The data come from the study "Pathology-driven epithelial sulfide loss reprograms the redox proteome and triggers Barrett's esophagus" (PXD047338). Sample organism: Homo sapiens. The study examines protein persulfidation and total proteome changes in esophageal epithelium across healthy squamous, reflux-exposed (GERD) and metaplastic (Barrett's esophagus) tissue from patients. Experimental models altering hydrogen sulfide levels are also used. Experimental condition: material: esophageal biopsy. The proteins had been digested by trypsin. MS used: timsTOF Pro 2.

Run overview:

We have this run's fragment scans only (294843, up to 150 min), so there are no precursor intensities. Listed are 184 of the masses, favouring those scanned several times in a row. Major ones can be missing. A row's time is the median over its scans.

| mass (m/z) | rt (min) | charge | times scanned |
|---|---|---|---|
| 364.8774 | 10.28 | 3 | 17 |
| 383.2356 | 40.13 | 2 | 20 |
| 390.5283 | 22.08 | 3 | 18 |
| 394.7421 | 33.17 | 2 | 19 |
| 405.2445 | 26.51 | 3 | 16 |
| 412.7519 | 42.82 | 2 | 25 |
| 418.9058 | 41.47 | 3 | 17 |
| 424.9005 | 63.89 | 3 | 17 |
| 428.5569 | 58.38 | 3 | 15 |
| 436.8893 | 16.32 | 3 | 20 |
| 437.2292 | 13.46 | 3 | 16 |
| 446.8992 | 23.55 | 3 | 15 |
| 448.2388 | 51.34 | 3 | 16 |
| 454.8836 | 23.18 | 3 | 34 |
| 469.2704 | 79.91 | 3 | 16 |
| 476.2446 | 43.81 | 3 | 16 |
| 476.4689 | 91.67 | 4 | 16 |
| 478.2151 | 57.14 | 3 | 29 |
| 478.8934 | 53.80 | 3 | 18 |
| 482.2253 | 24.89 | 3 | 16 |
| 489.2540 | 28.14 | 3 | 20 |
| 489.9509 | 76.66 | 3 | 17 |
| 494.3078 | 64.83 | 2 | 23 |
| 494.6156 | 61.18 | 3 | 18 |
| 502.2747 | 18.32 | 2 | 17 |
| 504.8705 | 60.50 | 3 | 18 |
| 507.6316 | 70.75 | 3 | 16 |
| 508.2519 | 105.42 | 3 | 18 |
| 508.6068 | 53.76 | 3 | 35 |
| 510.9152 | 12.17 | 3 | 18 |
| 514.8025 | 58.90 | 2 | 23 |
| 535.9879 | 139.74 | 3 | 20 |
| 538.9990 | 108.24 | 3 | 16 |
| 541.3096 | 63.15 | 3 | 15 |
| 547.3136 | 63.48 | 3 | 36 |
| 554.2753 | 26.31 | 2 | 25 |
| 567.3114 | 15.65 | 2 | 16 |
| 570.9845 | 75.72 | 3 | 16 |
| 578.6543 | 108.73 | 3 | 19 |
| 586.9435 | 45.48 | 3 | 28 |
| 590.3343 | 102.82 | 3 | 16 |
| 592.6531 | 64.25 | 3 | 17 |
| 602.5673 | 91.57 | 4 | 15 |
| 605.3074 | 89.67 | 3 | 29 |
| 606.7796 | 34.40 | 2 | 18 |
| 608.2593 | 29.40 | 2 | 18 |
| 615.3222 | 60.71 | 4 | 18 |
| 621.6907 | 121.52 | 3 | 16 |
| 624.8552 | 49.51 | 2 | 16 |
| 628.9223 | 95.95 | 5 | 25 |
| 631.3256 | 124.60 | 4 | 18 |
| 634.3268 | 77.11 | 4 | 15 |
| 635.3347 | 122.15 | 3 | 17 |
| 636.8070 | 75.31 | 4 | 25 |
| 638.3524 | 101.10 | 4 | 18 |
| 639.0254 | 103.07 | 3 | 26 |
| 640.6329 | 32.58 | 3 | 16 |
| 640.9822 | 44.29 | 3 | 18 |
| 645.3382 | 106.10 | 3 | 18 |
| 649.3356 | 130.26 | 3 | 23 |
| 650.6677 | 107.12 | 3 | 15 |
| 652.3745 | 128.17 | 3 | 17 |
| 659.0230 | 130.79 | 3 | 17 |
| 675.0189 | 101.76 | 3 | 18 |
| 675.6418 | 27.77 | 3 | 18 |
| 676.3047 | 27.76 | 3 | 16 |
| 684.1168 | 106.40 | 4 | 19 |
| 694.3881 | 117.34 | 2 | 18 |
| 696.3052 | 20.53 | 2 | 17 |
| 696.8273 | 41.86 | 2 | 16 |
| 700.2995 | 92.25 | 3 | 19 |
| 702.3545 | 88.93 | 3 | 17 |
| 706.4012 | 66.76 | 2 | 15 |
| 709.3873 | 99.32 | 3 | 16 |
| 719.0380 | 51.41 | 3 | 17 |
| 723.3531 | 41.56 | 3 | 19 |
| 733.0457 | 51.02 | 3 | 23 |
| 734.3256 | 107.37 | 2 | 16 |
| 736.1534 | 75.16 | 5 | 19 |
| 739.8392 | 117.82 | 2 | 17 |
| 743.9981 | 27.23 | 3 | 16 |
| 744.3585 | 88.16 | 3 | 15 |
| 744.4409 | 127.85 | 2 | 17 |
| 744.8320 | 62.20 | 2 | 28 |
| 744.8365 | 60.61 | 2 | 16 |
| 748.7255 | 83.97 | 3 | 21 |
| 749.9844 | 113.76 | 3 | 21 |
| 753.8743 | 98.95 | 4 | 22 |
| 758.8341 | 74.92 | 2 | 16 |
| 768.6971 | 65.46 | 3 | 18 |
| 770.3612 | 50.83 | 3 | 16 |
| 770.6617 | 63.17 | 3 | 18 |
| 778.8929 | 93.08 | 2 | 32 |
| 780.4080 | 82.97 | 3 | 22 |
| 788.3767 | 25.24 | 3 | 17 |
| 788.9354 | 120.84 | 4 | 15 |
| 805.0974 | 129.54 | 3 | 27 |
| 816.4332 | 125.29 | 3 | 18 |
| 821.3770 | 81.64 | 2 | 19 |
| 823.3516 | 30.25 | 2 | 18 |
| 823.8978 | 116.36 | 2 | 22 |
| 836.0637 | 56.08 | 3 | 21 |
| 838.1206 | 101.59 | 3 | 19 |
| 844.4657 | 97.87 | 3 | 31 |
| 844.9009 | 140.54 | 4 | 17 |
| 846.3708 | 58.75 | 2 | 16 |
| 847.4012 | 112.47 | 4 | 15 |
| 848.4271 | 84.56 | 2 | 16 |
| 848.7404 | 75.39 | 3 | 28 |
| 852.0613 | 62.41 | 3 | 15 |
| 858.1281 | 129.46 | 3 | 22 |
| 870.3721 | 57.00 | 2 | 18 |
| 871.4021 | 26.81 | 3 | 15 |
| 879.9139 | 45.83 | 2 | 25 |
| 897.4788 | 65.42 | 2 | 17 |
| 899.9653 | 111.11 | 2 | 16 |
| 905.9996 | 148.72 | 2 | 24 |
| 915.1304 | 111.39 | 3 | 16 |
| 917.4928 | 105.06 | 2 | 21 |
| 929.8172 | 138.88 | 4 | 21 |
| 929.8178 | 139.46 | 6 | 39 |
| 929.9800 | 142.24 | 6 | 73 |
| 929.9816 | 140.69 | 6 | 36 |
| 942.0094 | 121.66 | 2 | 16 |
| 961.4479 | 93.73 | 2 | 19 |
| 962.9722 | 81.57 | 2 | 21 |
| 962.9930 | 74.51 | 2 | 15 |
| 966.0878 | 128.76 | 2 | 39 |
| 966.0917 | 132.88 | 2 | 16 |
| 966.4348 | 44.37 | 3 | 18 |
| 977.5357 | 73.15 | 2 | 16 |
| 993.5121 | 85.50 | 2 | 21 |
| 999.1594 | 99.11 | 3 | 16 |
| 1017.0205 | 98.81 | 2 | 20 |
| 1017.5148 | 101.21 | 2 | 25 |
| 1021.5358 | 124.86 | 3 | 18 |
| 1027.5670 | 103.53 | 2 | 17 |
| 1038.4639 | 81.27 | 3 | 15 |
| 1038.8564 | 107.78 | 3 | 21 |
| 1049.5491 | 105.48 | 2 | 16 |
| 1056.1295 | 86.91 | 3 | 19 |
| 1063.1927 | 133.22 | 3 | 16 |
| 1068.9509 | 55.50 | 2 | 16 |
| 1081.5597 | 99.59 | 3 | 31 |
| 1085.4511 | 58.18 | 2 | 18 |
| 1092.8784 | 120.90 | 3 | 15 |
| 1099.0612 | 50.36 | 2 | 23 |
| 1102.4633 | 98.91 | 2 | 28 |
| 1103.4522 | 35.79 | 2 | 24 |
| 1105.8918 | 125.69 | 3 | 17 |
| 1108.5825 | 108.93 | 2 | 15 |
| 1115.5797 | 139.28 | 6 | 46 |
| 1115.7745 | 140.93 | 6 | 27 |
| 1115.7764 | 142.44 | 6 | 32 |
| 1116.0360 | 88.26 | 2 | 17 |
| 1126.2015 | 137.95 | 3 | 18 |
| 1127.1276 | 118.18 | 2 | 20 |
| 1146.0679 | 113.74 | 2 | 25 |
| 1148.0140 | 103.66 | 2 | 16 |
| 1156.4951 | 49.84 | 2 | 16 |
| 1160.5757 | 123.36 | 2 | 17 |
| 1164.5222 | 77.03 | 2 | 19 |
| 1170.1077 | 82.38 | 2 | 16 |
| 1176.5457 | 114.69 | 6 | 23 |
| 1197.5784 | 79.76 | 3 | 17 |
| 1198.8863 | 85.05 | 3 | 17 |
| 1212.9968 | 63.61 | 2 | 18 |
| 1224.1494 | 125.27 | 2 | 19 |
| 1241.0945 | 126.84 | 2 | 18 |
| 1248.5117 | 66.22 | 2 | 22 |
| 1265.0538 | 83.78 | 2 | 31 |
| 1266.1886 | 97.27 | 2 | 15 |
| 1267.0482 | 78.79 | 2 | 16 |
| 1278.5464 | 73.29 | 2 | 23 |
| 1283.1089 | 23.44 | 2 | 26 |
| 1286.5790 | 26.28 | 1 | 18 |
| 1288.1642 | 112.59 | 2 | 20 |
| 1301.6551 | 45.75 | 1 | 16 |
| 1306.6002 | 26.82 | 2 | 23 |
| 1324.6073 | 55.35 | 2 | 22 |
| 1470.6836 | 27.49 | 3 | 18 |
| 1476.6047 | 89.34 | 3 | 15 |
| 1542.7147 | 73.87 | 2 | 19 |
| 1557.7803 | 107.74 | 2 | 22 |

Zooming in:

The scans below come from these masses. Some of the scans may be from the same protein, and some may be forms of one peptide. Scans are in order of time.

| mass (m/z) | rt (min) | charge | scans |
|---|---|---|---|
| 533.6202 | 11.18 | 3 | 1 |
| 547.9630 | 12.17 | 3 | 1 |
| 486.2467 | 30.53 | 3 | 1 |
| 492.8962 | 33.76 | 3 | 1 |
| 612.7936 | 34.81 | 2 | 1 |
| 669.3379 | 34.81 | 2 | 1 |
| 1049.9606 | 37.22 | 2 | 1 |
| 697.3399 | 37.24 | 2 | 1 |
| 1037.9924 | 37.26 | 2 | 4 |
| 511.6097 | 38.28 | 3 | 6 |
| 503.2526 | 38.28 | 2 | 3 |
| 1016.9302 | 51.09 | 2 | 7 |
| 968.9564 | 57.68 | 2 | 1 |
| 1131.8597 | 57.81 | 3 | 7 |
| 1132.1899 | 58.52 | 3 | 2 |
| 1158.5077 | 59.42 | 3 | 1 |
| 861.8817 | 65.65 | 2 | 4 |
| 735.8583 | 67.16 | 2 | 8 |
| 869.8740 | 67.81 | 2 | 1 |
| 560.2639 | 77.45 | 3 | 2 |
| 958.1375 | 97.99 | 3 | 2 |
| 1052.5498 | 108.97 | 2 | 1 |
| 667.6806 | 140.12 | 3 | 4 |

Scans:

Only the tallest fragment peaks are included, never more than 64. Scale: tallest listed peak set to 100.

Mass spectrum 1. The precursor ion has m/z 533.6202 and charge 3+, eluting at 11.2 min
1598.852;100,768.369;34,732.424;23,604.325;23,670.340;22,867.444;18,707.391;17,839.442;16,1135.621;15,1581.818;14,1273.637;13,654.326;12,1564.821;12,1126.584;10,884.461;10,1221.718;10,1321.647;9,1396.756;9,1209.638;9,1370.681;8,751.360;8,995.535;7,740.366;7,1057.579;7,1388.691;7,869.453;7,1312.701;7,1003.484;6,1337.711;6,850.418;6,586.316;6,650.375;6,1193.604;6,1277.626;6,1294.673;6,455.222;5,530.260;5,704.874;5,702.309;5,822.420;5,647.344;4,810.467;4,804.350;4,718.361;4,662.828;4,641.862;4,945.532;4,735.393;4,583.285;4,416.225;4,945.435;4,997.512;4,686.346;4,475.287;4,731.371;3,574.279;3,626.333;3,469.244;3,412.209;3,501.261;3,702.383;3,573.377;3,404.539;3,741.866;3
Annotated peaks: 475.287 [y4+]; 604.325 [y5+ +E]; 732.424 [y6+ +K]; 945.532 [y8+ +NV]; 650.375 [y11++ +RPT]; 707.391 [y12++ +N]; 654.326 [b6+]; 768.369 [b7+ +N]; 867.444 [b8+ +V]; 995.535 [b9+ +K]; 670.340 [b12++ +ENT]; 586.316 [y5-H2O+]; 641.862 [y11-NH3++]; 1396.756 [y12-NH3+]; 751.360 [b7-NH3+]; 850.418 [b8-NH3+]; 1321.647 [b12-H2O+]; 718.361 [b13-NH3++]; 626.333 [a6+]; 839.442 [a8+]; 1598.852 [parent+]
Peptide matches:
1) GQNRPTNVKENTIK (near certain)

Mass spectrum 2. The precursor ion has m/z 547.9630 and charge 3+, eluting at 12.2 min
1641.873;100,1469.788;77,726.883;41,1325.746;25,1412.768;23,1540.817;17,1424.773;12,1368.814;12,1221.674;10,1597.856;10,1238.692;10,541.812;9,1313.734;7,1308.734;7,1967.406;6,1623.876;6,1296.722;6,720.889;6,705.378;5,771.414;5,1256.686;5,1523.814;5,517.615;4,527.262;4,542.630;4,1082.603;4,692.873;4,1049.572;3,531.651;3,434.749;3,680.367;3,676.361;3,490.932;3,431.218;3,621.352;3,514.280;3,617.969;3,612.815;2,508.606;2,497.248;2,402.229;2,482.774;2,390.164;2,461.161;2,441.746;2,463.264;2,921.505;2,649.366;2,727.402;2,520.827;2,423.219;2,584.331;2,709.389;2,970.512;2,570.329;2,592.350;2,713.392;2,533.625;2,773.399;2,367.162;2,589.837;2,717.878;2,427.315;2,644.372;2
Annotated peaks: 1082.603 [y10+]; 541.812 [y10++]; 1238.692 [y12+ +GV]; 1325.746 [y13+ +S]; 1412.768 [y14+ +S]; 1469.788 [y15+ +G]; 1540.817 [y16+ +A]; 514.280 [y16+++]; 482.774 [y9-NH3++]; 1221.674 [y12-NH3+]; 1308.734 [y13-NH3+]; 726.883 [y15-NH3++]; 1523.814 [y16-NH3+]; 1641.873 [parent+]
Peptide matches:
1) TAGSSGVTAGRPRPTAR (very likely)

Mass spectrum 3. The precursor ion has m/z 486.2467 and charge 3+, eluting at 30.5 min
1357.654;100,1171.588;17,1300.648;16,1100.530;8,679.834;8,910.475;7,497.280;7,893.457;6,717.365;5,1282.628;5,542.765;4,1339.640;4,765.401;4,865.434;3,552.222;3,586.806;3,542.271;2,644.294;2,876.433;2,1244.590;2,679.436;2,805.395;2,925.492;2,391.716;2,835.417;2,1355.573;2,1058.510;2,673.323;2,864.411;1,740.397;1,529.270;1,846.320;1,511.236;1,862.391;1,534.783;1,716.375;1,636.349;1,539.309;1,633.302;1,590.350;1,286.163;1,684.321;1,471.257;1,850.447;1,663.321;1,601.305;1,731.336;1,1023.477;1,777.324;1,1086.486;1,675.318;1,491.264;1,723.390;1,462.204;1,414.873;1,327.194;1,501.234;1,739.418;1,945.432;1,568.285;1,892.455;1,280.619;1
Annotated peaks: 497.280 [y5+]; 327.194 [y6++ +R]; 391.716 [y7++ +E]; 910.475 [y8+ +Q]; 1171.588 [y10+ +AW(+3.99)]; 1300.648 [y11+ +E]; 1357.654 [y12+ +G]; 1282.628 [b12+]; 636.349 [y6-NH3+]; 765.401 [y7-NH3+]; 893.457 [y8-NH3+]; 542.271 [y9-NH3++]; 1339.640 [y12-H2O+]; 633.302 [b12-NH3++]
Peptide matches:
1) VGEAW(+3.99)QERPGAPR (very likely)

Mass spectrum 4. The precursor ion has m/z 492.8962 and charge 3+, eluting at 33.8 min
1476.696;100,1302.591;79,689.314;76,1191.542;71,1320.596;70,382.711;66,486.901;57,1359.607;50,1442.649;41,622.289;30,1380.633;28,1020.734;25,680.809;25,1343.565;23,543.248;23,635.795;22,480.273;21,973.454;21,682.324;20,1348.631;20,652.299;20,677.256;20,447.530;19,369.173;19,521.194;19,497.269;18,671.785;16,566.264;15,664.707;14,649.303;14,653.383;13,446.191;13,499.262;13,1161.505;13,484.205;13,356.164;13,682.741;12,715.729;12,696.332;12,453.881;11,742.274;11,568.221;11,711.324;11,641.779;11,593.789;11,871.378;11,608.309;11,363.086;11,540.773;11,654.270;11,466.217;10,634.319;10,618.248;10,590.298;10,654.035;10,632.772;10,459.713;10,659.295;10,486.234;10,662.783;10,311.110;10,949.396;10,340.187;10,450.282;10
Against scan 3, this peptide measures about 19.95 Da heavier. Moved by the same mass: that scan's b12+ to 1302.591, y10+ to 1191.542, y11+ to 1320.596.
Annotated peaks: 653.383 [y6+]; 1191.542 [y10+]; 1320.596 [y11+ +E]; 689.314 [y12++ +G]; 543.248 [b5+]; 1302.591 [b12+]; 652.299 [y11-NH3++]; 1359.607 [y12-H2O+]; 680.809 [y12-NH3++]; 486.901 [parent-H2O+++]; 1476.696 [parent+]
Peptide matches:
1) VGEAWQERPGAPR plus an aluminium ion in place of three protons (+23.958 Da), site not determined (likely)

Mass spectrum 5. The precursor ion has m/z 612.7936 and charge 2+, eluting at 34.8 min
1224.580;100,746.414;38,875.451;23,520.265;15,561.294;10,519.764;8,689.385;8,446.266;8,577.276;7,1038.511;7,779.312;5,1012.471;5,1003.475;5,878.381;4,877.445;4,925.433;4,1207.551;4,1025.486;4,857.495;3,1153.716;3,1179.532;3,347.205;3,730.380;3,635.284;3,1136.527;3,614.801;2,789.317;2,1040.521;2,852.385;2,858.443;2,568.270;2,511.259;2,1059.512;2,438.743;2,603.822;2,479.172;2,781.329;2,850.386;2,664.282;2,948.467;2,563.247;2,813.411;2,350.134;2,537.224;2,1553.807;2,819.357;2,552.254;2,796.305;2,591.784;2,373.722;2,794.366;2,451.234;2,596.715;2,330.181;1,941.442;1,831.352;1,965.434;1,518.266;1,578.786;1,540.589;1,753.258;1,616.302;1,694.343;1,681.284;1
Annotated peaks: 347.205 [y3+ +ATR]; 446.266 [y4+ +V]; 561.294 [y5+ +D]; 689.385 [y6+ +K]; 746.414 [y7+ +G]; 875.451 [y8+ +E]; 1038.511 [y9+ +Y]; 519.764 [y9++]; 577.276 [y10++ +D]; 350.134 [b3+ +ADY]; 479.172 [b4+ +E]; 664.282 [b6+ +GK]; 779.312 [b7+ +D]; 878.381 [b8+ +V]; 330.181 [y3-NH3+]; 858.443 [y8-NH3+]; 511.259 [y9-NH3++]; 1136.527 [y10-NH3+]; 568.270 [y10-H2O++]; 850.386 [a8+]; 1224.580 [parent+]
Peptide matches:
1) ADYEGKDVATR (near certain)

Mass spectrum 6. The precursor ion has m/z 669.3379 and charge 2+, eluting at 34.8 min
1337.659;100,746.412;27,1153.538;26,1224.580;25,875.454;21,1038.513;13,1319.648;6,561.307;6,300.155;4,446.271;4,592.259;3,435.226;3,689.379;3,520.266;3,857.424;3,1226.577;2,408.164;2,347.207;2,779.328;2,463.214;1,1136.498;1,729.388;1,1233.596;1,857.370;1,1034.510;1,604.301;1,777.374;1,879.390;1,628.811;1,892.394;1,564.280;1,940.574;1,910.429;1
Compared with scan 5, the neutral mass is about 113.09 Da heavier. The peaks in common include that scan's y3+, y4+, y5+, y7+, y8+ and y9+. Shifted by that mass: scan 5's b3+ to 463.214 (b4+ here), b4+ to 592.259 (b5+ here), b6+ to 777.374 (b7+ here), b7+ to 892.394 (b8+ here).
Annotated peaks: 347.207 [y3+ +ATR]; 446.271 [y4+ +V]; 561.307 [y5+ +D]; 746.412 [y7+ +GK]; 875.454 [y8+ +E]; 1038.513 [y9+ +Y]; 1153.538 [y10+ +D]; 1224.580 [y11+ +A]; 300.155 [b3+ +LAD]; 463.214 [b4+ +Y]; 592.259 [b5+ +E]; 777.374 [b7+ +GK]; 892.394 [b8+ +D]; 729.388 [y7-NH3+]; 1337.659 [parent+]
Peptide matches:
1) LADYEGKDVATR (near certain)

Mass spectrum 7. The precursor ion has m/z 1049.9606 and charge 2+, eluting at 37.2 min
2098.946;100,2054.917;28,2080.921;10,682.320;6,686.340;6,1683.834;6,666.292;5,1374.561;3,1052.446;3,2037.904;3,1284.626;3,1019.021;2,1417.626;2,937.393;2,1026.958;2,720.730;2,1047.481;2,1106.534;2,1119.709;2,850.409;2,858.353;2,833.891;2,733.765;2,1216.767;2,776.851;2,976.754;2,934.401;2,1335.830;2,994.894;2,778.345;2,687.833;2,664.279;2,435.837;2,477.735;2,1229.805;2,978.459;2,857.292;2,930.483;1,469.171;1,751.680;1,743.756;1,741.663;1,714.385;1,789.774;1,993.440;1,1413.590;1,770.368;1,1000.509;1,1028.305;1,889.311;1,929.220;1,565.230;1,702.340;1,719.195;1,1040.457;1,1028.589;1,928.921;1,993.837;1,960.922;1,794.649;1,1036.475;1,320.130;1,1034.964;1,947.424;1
Annotated peaks: 686.340 [y6+]; 993.440 [y9+ +PAD(+23.96)]; 1417.626 [y13+]; 928.921 [y18++]; 682.320 [b8+]; 850.409 [b10+ +PA]; 978.459 [b11+ +Q]; 1106.534 [b12+ +Q]; 1413.590 [b15+ +PAD(+23.96)]; 833.891 [y16-H2O++]; 565.230 [b7-H2O+]; 2098.946 [parent+]
Peptide matches:
1) GGQGDPAVPAQQPADPSTPER plus an aluminium ion in place of three protons (+23.958 Da), site not determined (long shot)

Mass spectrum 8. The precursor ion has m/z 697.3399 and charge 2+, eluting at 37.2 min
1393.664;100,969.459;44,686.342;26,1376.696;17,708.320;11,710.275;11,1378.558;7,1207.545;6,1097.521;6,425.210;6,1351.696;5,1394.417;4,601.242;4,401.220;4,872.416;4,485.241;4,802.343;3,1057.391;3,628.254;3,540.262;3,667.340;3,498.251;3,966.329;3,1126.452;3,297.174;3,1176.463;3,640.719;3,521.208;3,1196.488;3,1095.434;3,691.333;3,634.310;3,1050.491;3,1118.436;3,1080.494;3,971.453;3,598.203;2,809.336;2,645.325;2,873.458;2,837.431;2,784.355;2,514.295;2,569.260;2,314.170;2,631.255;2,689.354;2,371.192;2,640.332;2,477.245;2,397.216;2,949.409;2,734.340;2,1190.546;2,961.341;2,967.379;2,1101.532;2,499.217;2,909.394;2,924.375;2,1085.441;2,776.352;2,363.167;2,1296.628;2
Annotated peaks: 401.220 [y3+ +PER]; 686.342 [y6+ +PST]; 872.416 [y8+ +AD]; 969.459 [y9+ +P]; 485.241 [y9++]; 1097.521 [y10+ +Q]; 1296.628 [y12+ +AQ]; 425.210 [b4+]; 708.320 [b7+ +PAD]; 784.355 [y7-NH3+]; 1080.494 [y10-NH3+]; 540.262 [y10-H2O++]; 397.216 [a4+]; 1393.664 [parent+]; 569.260 [internal-PADPST]
Peptide matches:
1) PAQQPADPSTPER (near certain)

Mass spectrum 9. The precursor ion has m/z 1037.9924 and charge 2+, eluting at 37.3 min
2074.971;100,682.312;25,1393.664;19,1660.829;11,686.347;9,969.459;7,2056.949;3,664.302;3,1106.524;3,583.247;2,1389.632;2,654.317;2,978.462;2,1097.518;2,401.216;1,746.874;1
Relative to scan 8, this peptide measures about 681.31 Da heavier. The peaks in common include scan 8's y3+, y6+, y9+ and y10+. Moved by the same mass: that scan's b4+ to 1106.524 (b12+ here), b7+ to 1389.632 (b15+ here).
Annotated peaks: 401.216 [y3+ +PER]; 686.347 [y6+ +PST]; 969.459 [y9+ +PAD]; 1097.518 [y10+ +Q]; 1393.664 [y13+ +PAQ]; 746.874 [y14++ +V]; 1660.829 [y16+ +PA]; 583.247 [b7+]; 682.312 [b8+ +V]; 978.462 [b11+ +PAQ]; 1106.524 [b12+ +Q]; 1389.632 [b15+ +PAD]; 664.302 [b8-H2O+]; 654.317 [a8+]; 2074.971 [parent+]
Peptide matches:
1) GGQGDPAVPAQQPADPSTPER (very likely)

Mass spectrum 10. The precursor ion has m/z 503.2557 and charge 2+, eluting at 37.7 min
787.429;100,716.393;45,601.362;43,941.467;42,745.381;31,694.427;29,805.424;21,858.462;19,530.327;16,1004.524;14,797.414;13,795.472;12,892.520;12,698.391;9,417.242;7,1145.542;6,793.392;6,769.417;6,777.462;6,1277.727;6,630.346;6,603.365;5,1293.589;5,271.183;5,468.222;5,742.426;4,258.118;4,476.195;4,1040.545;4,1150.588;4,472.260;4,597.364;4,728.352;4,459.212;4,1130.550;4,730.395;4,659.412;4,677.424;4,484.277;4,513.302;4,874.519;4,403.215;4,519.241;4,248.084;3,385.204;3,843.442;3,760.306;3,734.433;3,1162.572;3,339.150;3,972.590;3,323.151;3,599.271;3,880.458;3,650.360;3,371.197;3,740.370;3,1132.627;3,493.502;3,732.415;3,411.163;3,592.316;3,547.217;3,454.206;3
Annotated peaks: 417.242 [y3+ +LER]; 530.327 [y4+ +L]; 601.362 [y5+ +A]; 716.393 [y6+ +D]; 787.429 [y7+ +A]; 513.302 [y4-NH3+]; 698.391 [y6-H2O+]; 769.417 [y7-H2O+]
Peptide matches:
1) AM(+15.99)ADALLER (near certain)

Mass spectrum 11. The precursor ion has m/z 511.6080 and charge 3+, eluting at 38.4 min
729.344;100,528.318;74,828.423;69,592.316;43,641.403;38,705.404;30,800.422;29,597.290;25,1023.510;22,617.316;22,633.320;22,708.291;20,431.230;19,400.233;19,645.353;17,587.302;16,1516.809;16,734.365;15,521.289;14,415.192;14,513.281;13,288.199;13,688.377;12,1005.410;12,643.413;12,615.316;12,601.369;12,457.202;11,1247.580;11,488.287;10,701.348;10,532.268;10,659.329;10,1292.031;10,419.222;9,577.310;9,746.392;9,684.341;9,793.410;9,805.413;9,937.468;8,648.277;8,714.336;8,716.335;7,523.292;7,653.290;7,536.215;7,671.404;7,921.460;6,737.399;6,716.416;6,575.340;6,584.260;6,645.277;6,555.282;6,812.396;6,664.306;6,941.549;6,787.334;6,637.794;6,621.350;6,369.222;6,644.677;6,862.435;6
Annotated peaks: 521.289 [y4+]; 592.316 [y5+ +A]; 705.404 [y6+ +L]; 415.192 [b3+ +REE]; 615.316 [b5+ +LS]; 729.344 [b6+ +N]; 828.423 [b7+ +V]; 641.403 [y6-CH4SO+]; 688.377 [y6-NH3+]; 941.549 [y9-CH4SO+]; 597.290 [b5-H2O+]; 800.422 [a7+]
Peptide matches:
1) REELSNVLAAM(+15.99)RK (near certain)

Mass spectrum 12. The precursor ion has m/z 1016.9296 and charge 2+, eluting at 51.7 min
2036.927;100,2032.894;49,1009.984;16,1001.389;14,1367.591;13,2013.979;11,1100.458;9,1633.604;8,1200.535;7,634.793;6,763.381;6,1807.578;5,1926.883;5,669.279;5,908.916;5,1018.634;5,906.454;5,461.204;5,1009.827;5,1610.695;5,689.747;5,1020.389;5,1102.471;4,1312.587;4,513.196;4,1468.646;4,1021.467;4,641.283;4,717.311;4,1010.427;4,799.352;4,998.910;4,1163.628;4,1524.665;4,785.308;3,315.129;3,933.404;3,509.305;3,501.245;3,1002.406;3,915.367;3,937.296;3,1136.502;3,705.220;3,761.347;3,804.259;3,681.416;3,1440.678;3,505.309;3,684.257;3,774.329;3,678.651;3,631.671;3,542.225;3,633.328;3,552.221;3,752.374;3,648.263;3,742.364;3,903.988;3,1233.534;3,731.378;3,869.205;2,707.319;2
Annotated peaks: 799.352 [y6+]; 1001.389 [y8+ +SD]; 1100.458 [y9+ +V]; 1440.678 [y12+ +QIV]; 933.404 [b8+]; 1468.646 [b13+]; 501.245 [y4-CH4SO+]; 542.225 [y9-NH3++]; 1102.471 [b10-NH3+]
Peptide matches:
1) TDM(+15.99)DNQIVVSDYAQM(+15.99)DR (very likely)

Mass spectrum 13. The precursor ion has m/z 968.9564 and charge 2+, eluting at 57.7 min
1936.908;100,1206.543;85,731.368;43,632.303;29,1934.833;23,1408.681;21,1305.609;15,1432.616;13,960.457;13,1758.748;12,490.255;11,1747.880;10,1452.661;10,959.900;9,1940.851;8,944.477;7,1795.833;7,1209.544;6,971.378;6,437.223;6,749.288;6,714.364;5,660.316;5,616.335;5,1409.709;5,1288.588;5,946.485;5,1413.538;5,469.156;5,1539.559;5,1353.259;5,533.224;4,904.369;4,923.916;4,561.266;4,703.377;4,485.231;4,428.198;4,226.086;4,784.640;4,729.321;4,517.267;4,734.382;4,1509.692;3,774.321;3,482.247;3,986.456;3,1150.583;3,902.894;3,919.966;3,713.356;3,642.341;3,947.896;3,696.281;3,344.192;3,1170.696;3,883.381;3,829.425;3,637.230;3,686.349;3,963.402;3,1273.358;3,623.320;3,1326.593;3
Annotated peaks: 490.255 [y5+]; 1206.543 [y11+]; 1305.609 [y12+ +V]; 1452.661 [y13+ +F]; 1509.692 [y14+ +G]; 485.231 [b6+]; 632.303 [b7+ +F]; 731.368 [b8+ +V]; 1288.588 [y12-NH3+]; 713.356 [b8-H2O+]; 703.377 [a8+]; 960.457 [parent-NH3++]; 1936.908 [parent+]; 344.192 [internal-FVP]
Peptide matches:
1) AAVDAGFVPNDM(+31.99)QVGQTGK (long shot)

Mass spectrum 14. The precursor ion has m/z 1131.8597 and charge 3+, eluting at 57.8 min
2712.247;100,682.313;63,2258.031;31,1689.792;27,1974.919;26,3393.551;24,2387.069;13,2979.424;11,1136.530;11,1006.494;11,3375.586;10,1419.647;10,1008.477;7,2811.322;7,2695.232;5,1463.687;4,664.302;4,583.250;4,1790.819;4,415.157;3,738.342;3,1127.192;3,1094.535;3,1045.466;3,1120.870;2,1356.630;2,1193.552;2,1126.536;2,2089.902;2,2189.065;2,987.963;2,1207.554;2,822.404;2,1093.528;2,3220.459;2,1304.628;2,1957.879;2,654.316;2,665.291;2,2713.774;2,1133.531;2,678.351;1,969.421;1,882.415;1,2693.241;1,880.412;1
Annotated peaks: 678.351 [y5+]; 822.404 [y7+ +GS]; 1006.494 [y9+ +PS]; 1093.528 [y10+ +S]; 1207.554 [y11+ +N]; 1463.687 [y13+ +QQ]; 1689.792 [y15+ +PE]; 1790.819 [y16+ +T]; 1974.919 [y18+ +PS]; 987.963 [y18++]; 1045.466 [y19++ +D]; 2258.031 [y21+ +PA]; 1193.552 [y22++ +Q]; 2712.247 [y25+ +PTQ]; 1356.630 [y25++]; 2811.322 [y26+ +V]; 2979.424 [y28+ +PA]; 415.157 [b5+]; 583.250 [b7+ +PA]; 682.313 [b8+ +V]; 880.412 [b10+ +PT]; 1008.477 [b11+ +Q]; 1136.530 [b12+ +Q]; 1304.628 [b14+ +PA]; 1419.647 [b15+ +D]; 1957.879 [y18-NH3+]; 2695.232 [y25-NH3+]; 664.302 [b8-H2O+]; 665.291 [b8-NH3+]; 654.316 [a8+]; 3393.551 [parent+]
Peptide matches:
1) GGQGDPAVPTQQPADPSTPEQQNSPSGSEQFVR (near certain)

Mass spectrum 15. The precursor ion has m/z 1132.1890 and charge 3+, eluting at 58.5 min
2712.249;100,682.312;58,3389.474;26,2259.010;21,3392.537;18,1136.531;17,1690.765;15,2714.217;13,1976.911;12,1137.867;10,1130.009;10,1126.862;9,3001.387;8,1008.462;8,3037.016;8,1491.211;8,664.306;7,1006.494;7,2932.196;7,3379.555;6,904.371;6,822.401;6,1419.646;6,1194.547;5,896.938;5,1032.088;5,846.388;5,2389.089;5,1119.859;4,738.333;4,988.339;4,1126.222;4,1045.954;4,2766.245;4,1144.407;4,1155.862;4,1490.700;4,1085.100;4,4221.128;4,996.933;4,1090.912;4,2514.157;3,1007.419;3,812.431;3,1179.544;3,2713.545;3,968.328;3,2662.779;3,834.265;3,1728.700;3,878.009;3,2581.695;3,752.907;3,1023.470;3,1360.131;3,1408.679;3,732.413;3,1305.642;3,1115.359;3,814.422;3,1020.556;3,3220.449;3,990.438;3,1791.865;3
Relative to scan 14, the neutral mass is about 0.99 Da heavier. Recurring here: scan 14's b8+, b11+, b12+, b15+, y7+ and y9+. Moved by the same mass, divided by the ion's charge: that scan's y15+ to 1690.765, y19++ to 1045.954, y21+ to 2259.010.
Annotated peaks: 822.401 [y7+]; 1006.494 [y9+ +PS]; 1690.765 [y15+]; 1045.954 [y19++]; 2259.010 [y21+ +PA]; 1130.009 [y21++]; 1490.700 [y28++]; 682.312 [b8+]; 1008.462 [b11+ +PTQ]; 1136.531 [b12+ +Q]; 1419.646 [b15+ +PAD]; 3220.449 [b32+]; 664.306 [b8-H2O+]; 1491.211 [y28++ M+1]
Peptide matches:
1) GGQGDPAVPTQQPADPSTPEQQN(+0.98)SPSGSEQFVR (likely)
2) GGQGDPAVPTQQPADPSTPEQQ(+0.98)NSPSGSEQFVR (long shot)
3) GGQGDPAVPTQQPADPSTPEQ(+0.98)QNSPSGSEQFVR (long shot)

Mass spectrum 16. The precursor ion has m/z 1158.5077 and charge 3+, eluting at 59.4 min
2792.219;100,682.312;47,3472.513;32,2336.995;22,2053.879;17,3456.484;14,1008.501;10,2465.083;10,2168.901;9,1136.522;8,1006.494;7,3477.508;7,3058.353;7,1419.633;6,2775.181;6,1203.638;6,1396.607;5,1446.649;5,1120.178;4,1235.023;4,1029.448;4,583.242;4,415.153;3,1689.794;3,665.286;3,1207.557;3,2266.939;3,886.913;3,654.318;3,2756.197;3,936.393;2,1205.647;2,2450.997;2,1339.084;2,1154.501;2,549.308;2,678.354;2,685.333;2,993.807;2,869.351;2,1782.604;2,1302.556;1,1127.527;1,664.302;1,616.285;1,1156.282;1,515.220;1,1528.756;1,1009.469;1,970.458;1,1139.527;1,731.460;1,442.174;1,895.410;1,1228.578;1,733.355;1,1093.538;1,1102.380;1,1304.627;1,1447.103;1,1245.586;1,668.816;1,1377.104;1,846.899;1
Relative to scan 14, the neutral mass is about 79.94 Da heavier. The peaks in common include scan 14's b12+, b14+, b15+, y5+, y9+, y10+, y11+ and y15+. Shifted by that mass, divided by the ion's charge: scan 14's y25+ to 2792.219, y25++ to 1396.607.
Annotated peaks: 549.308 [y4+]; 678.354 [y5+ +E]; 1006.494 [y9+]; 1093.538 [y10+ +S]; 1207.557 [y11+ +N]; 1689.794 [y15+]; 2792.219 [y25+]; 1396.607 [y25++]; 415.153 [b5+]; 583.242 [b7+ +PA]; 682.312 [b8+ +V]; 1136.522 [b12+]; 1304.627 [b14+ +PA]; 1419.633 [b15+ +D]; 2266.939 [b22+]; 1446.649 [y13-NH3+]; 886.913 [y16-H3PO4++]; 1339.084 [y24-H2O++]; 2775.181 [y25-NH3+]; 664.302 [b8-H2O+]; 665.286 [b8-NH3+]; 2450.997 [b24-NH3+]; 654.318 [a8+]
Peptide matches:
1) GGQGDPAVPTQQPADPST(+79.97)PEQQNSPSGSEQFVR (likely)
2) GGQGDPAVPTQQPADPS(+79.97)TPEQQNSPSGSEQFVR (long shot)

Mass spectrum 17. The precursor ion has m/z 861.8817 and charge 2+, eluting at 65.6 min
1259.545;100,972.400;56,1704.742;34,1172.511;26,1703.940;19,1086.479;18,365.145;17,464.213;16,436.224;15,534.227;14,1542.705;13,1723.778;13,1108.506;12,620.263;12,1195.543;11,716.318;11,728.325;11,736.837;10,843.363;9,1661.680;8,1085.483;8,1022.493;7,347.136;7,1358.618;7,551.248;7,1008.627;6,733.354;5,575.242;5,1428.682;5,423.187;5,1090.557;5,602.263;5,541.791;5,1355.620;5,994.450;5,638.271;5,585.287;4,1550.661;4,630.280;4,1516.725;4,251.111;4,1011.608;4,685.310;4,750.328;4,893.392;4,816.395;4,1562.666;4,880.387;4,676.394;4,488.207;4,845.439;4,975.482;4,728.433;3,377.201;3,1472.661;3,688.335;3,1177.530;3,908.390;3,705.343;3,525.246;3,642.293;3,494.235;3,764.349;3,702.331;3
Annotated peaks: 423.187 [y3+ +M(+15.99)EK]; 494.235 [y4+ +A]; 728.325 [y6+ +SF]; 843.363 [y7+ +D]; 972.400 [y8+ +E]; 1085.483 [y9+ +I]; 1172.511 [y10+ +S]; 1259.545 [y11+ +S]; 630.280 [y11++]; 1358.618 [y12+ +V]; 1472.661 [y13+ +N]; 736.837 [y13++]; 365.145 [b3+ +YSN]; 464.213 [b4+ +V]; 551.248 [b5+ +S]; 638.271 [b6+ +S]; 1195.543 [y11-CH4SO+]; 347.136 [b3-H2O+]; 534.227 [b5-NH3+]; 620.263 [b6-H2O+]; 733.354 [b7-H2O+]
Peptide matches:
1) YSNVSSIEDSFAM(+15.99)EK (near certain)

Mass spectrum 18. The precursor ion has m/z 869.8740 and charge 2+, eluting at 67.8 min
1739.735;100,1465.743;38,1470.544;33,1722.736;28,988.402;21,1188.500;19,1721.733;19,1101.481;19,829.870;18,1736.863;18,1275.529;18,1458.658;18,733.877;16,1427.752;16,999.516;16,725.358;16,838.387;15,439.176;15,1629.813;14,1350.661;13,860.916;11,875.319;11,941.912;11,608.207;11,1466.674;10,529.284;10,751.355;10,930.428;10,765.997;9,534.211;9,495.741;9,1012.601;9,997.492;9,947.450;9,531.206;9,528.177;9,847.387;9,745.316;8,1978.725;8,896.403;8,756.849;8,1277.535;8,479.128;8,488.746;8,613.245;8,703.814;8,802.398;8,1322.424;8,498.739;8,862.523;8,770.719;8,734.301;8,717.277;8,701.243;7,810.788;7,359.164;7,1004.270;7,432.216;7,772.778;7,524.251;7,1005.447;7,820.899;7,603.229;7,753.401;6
Annotated peaks: 439.176 [y3+ +M(+31.99)EK]; 1101.481 [y9+]; 1188.500 [y10+ +S]; 1275.529 [y11+ +S]; 751.355 [b7+]; 534.211 [b5-NH3+]
Peptide matches:
1) YSNVSSIEDSFAM(+31.99)EK (long shot)

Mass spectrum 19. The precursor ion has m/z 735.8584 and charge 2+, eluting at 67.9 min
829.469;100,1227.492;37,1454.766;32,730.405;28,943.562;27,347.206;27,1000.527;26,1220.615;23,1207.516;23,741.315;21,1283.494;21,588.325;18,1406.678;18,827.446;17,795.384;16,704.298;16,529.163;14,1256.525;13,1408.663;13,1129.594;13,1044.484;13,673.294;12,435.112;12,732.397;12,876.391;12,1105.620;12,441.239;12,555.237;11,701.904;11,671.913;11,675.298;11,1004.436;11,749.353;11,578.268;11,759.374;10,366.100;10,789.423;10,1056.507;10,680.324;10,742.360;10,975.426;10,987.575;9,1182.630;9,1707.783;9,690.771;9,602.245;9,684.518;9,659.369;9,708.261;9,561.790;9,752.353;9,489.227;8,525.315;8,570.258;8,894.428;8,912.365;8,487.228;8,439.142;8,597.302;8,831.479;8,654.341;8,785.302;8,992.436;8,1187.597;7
Annotated peaks: 588.325 [y5+]; 659.369 [y6+ +A]; 730.405 [y7+ +A]; 829.469 [y8+ +V]; 1220.615 [y11+ +DM(+31.99)I]; 654.341 [y12++ +S]; 529.163 [b4+]; 741.315 [b6+ +IV]
Peptide matches:
1) YSDM(+31.99)IVAAIQAEK (very likely)

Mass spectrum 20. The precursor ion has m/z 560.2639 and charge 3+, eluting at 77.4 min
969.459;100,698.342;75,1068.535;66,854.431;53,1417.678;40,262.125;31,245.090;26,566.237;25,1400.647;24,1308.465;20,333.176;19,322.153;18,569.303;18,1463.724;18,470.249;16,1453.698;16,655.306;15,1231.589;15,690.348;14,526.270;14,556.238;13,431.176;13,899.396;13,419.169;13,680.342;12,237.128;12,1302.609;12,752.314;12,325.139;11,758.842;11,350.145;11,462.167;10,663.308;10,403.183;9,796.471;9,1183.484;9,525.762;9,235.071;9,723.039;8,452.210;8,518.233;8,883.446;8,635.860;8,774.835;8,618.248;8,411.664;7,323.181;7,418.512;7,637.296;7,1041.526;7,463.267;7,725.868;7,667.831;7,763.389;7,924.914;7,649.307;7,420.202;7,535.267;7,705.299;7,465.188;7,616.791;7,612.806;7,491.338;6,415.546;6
Annotated peaks: -
Peptide matches: not identified

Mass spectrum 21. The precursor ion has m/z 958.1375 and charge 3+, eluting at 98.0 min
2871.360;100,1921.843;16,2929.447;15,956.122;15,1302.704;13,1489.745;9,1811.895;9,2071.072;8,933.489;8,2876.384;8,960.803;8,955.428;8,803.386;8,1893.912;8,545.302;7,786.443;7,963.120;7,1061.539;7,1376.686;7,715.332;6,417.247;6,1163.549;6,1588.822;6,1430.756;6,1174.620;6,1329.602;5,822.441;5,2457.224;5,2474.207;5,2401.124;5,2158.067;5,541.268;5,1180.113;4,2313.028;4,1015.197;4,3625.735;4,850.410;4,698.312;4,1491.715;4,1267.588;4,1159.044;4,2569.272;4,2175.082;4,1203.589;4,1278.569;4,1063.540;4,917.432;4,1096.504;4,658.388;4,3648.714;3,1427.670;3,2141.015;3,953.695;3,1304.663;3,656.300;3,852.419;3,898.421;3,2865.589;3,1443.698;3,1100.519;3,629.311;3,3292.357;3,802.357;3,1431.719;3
Annotated peaks: 417.247 [y3+ +LER]; 545.302 [y4+ +Q]; 658.388 [y5+ +L]; 786.443 [y6+ +Q]; 933.489 [y7+ +M(+15.99)]; 1061.539 [y8+ +Q]; 1174.620 [y9+ +L]; 1302.704 [y10+ +Q]; 1430.756 [y11+ +Q]; 2071.072 [y18+]; 2158.067 [y19+ +S]; 715.332 [b8+]; 802.357 [b9+ +S]; 1329.602 [b15+]; 1811.895 [b19+]; 2569.272 [b25+]; 698.312 [b8-NH3+]; 1096.504 [b13-H2O+]
Peptide matches:
1) SAGGQLNSSGPSASQLQQLQM(+15.99)QLQLER (near certain)

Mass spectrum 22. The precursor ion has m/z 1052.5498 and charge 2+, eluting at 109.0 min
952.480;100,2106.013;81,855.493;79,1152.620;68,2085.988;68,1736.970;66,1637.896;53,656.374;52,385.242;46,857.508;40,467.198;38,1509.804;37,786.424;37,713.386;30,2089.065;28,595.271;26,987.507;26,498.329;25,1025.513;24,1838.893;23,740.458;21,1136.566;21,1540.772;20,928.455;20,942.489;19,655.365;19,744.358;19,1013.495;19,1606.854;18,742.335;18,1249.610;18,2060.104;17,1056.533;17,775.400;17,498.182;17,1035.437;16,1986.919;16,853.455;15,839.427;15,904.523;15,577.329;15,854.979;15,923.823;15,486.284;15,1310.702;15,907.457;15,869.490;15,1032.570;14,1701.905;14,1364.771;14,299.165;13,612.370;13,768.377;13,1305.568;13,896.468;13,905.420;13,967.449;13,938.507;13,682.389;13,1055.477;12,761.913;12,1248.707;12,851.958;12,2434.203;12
Annotated peaks: 595.271 [y5+]; 742.335 [y6+ +F]; 952.480 [y8+ +PI]; 1249.610 [y11+ +PEA]; 385.242 [b4+]; 498.329 [b5+ +I]; 612.370 [b6+ +N]; 740.458 [b7+ +K]; 855.493 [b8+ +D]; 1152.620 [b11+ +PEA]; 1509.804 [b14+ +PIF]; 1637.896 [b15+ +Q]; 1736.970 [b16+ +V]; 656.374 [internal-PIFQVA]
Peptide matches:
1) TIVAINKDPEAPIFQVADY (near certain)

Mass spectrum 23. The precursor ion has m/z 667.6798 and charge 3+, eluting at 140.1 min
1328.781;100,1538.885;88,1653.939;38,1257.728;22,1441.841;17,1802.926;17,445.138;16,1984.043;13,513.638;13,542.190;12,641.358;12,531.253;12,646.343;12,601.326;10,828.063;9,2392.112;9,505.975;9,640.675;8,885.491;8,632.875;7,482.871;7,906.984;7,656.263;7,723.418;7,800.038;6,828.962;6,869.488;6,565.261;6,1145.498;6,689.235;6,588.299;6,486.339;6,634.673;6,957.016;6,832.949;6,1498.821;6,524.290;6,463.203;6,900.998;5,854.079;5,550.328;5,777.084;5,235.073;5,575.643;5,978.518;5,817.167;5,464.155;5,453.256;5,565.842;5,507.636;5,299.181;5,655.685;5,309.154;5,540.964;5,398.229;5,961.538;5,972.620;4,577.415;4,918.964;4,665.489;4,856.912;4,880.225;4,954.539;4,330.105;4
Annotated peaks: 1257.728 [y11+]; 1328.781 [y12+ +A]; 1441.841 [y13+ +I]; 1538.885 [y14+ +P]; 1653.939 [y15+ +D]; 900.998 [y16++ +M(+15.99)]; 885.491 [y8-NH3+]; 445.138 [b4-H2O+]; 542.190 [b5-H2O+]
Peptide matches:
1) EAM(+15.99)DPIAELLSQLSGVRR (very likely)

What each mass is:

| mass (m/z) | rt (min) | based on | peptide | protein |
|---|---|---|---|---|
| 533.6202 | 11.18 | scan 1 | GQNRPTNVKENTIK | LSM14B |
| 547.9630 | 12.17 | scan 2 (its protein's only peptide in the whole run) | TAGSSGVTAGRPRPTAR | LOX (rests on one peptide) |
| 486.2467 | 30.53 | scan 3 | VGEAW(+3.99)QERPGAPR | ZNF185 |
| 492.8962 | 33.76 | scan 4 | VGEAWQERPGAPR, carrying an aluminium ion in place of three protons (+23.958 Da) at an undetermined site (uncertain) | ZNF185, if the peptide is right |
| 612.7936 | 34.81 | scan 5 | ADYEGKDVATR | ZNF185 |
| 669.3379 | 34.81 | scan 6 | LADYEGKDVATR | ZNF185 |
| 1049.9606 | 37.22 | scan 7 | GGQGDPAVPAQQPADPSTPER with an aluminium ion in place of three protons (+23.958 Da) (unlocalised) (only a guess) | ZNF185, if the peptide is right |
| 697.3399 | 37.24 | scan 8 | PAQQPADPSTPER | ZNF185 |
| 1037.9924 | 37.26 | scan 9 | GGQGDPAVPAQQPADPSTPER | ZNF185 |
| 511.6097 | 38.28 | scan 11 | REELSNVLAAM(+15.99)RK | RPL36 |
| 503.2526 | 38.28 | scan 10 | AM(+15.99)ADALLER | SHMT2 |
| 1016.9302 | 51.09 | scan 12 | TDM(+15.99)DNQIVVSDYAQM(+15.99)DR | CCT4 |
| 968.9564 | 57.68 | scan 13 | AAVDAGFVPNDM(+31.99)QVGQTGK (only a guess) | ETFA, if the peptide is right |
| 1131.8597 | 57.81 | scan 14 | GGQGDPAVPTQQPADPSTPEQQNSPSGSEQFVR | ZNF185 |
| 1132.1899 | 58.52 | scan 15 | GGQGDPAVPTQQPADPSTPEQQN(+0.98)SPSGSEQFVR (site uncertain) | ZNF185 |
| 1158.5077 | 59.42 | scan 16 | GGQGDPAVPTQQPADPST(+79.97)PEQQNSPSGSEQFVR (site uncertain) | ZNF185 |
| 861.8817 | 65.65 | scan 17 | YSNVSSIEDSFAM(+15.99)EK | ZNF185 |
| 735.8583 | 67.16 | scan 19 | YSDM(+31.99)IVAAIQAEK | H1-0 |
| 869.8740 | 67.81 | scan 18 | YSNVSSIEDSFAM(+31.99)EK (only a guess) | ZNF185, if the peptide is right |
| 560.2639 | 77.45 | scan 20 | not assigned | - |
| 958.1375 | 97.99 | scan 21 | SAGGQLNSSGPSASQLQQLQM(+15.99)QLQLER | KCMF1 |
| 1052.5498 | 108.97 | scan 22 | TIVAINKDPEAPIFQVADY | ETFA |
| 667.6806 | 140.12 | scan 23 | EAM(+15.99)DPIAELLSQLSGVRR | KCMF1 |

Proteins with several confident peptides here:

- Scans 3, 5, 6, 8, 9, 14, 15, 16 and 17: 7 peptides of Zinc finger protein 185 (ZNF185, O15231). These scans cover residues 405-450, 496-528 and 597-611 of its 689 residues. Scans 4, 7 and 18 may belong here too.
- Scans 21 and 23: 2 peptides of E3 ubiquitin-protein ligase KCMF1 (KCMF1, Q9P0J7). These scans cover residues 194-238 of its 381 residues.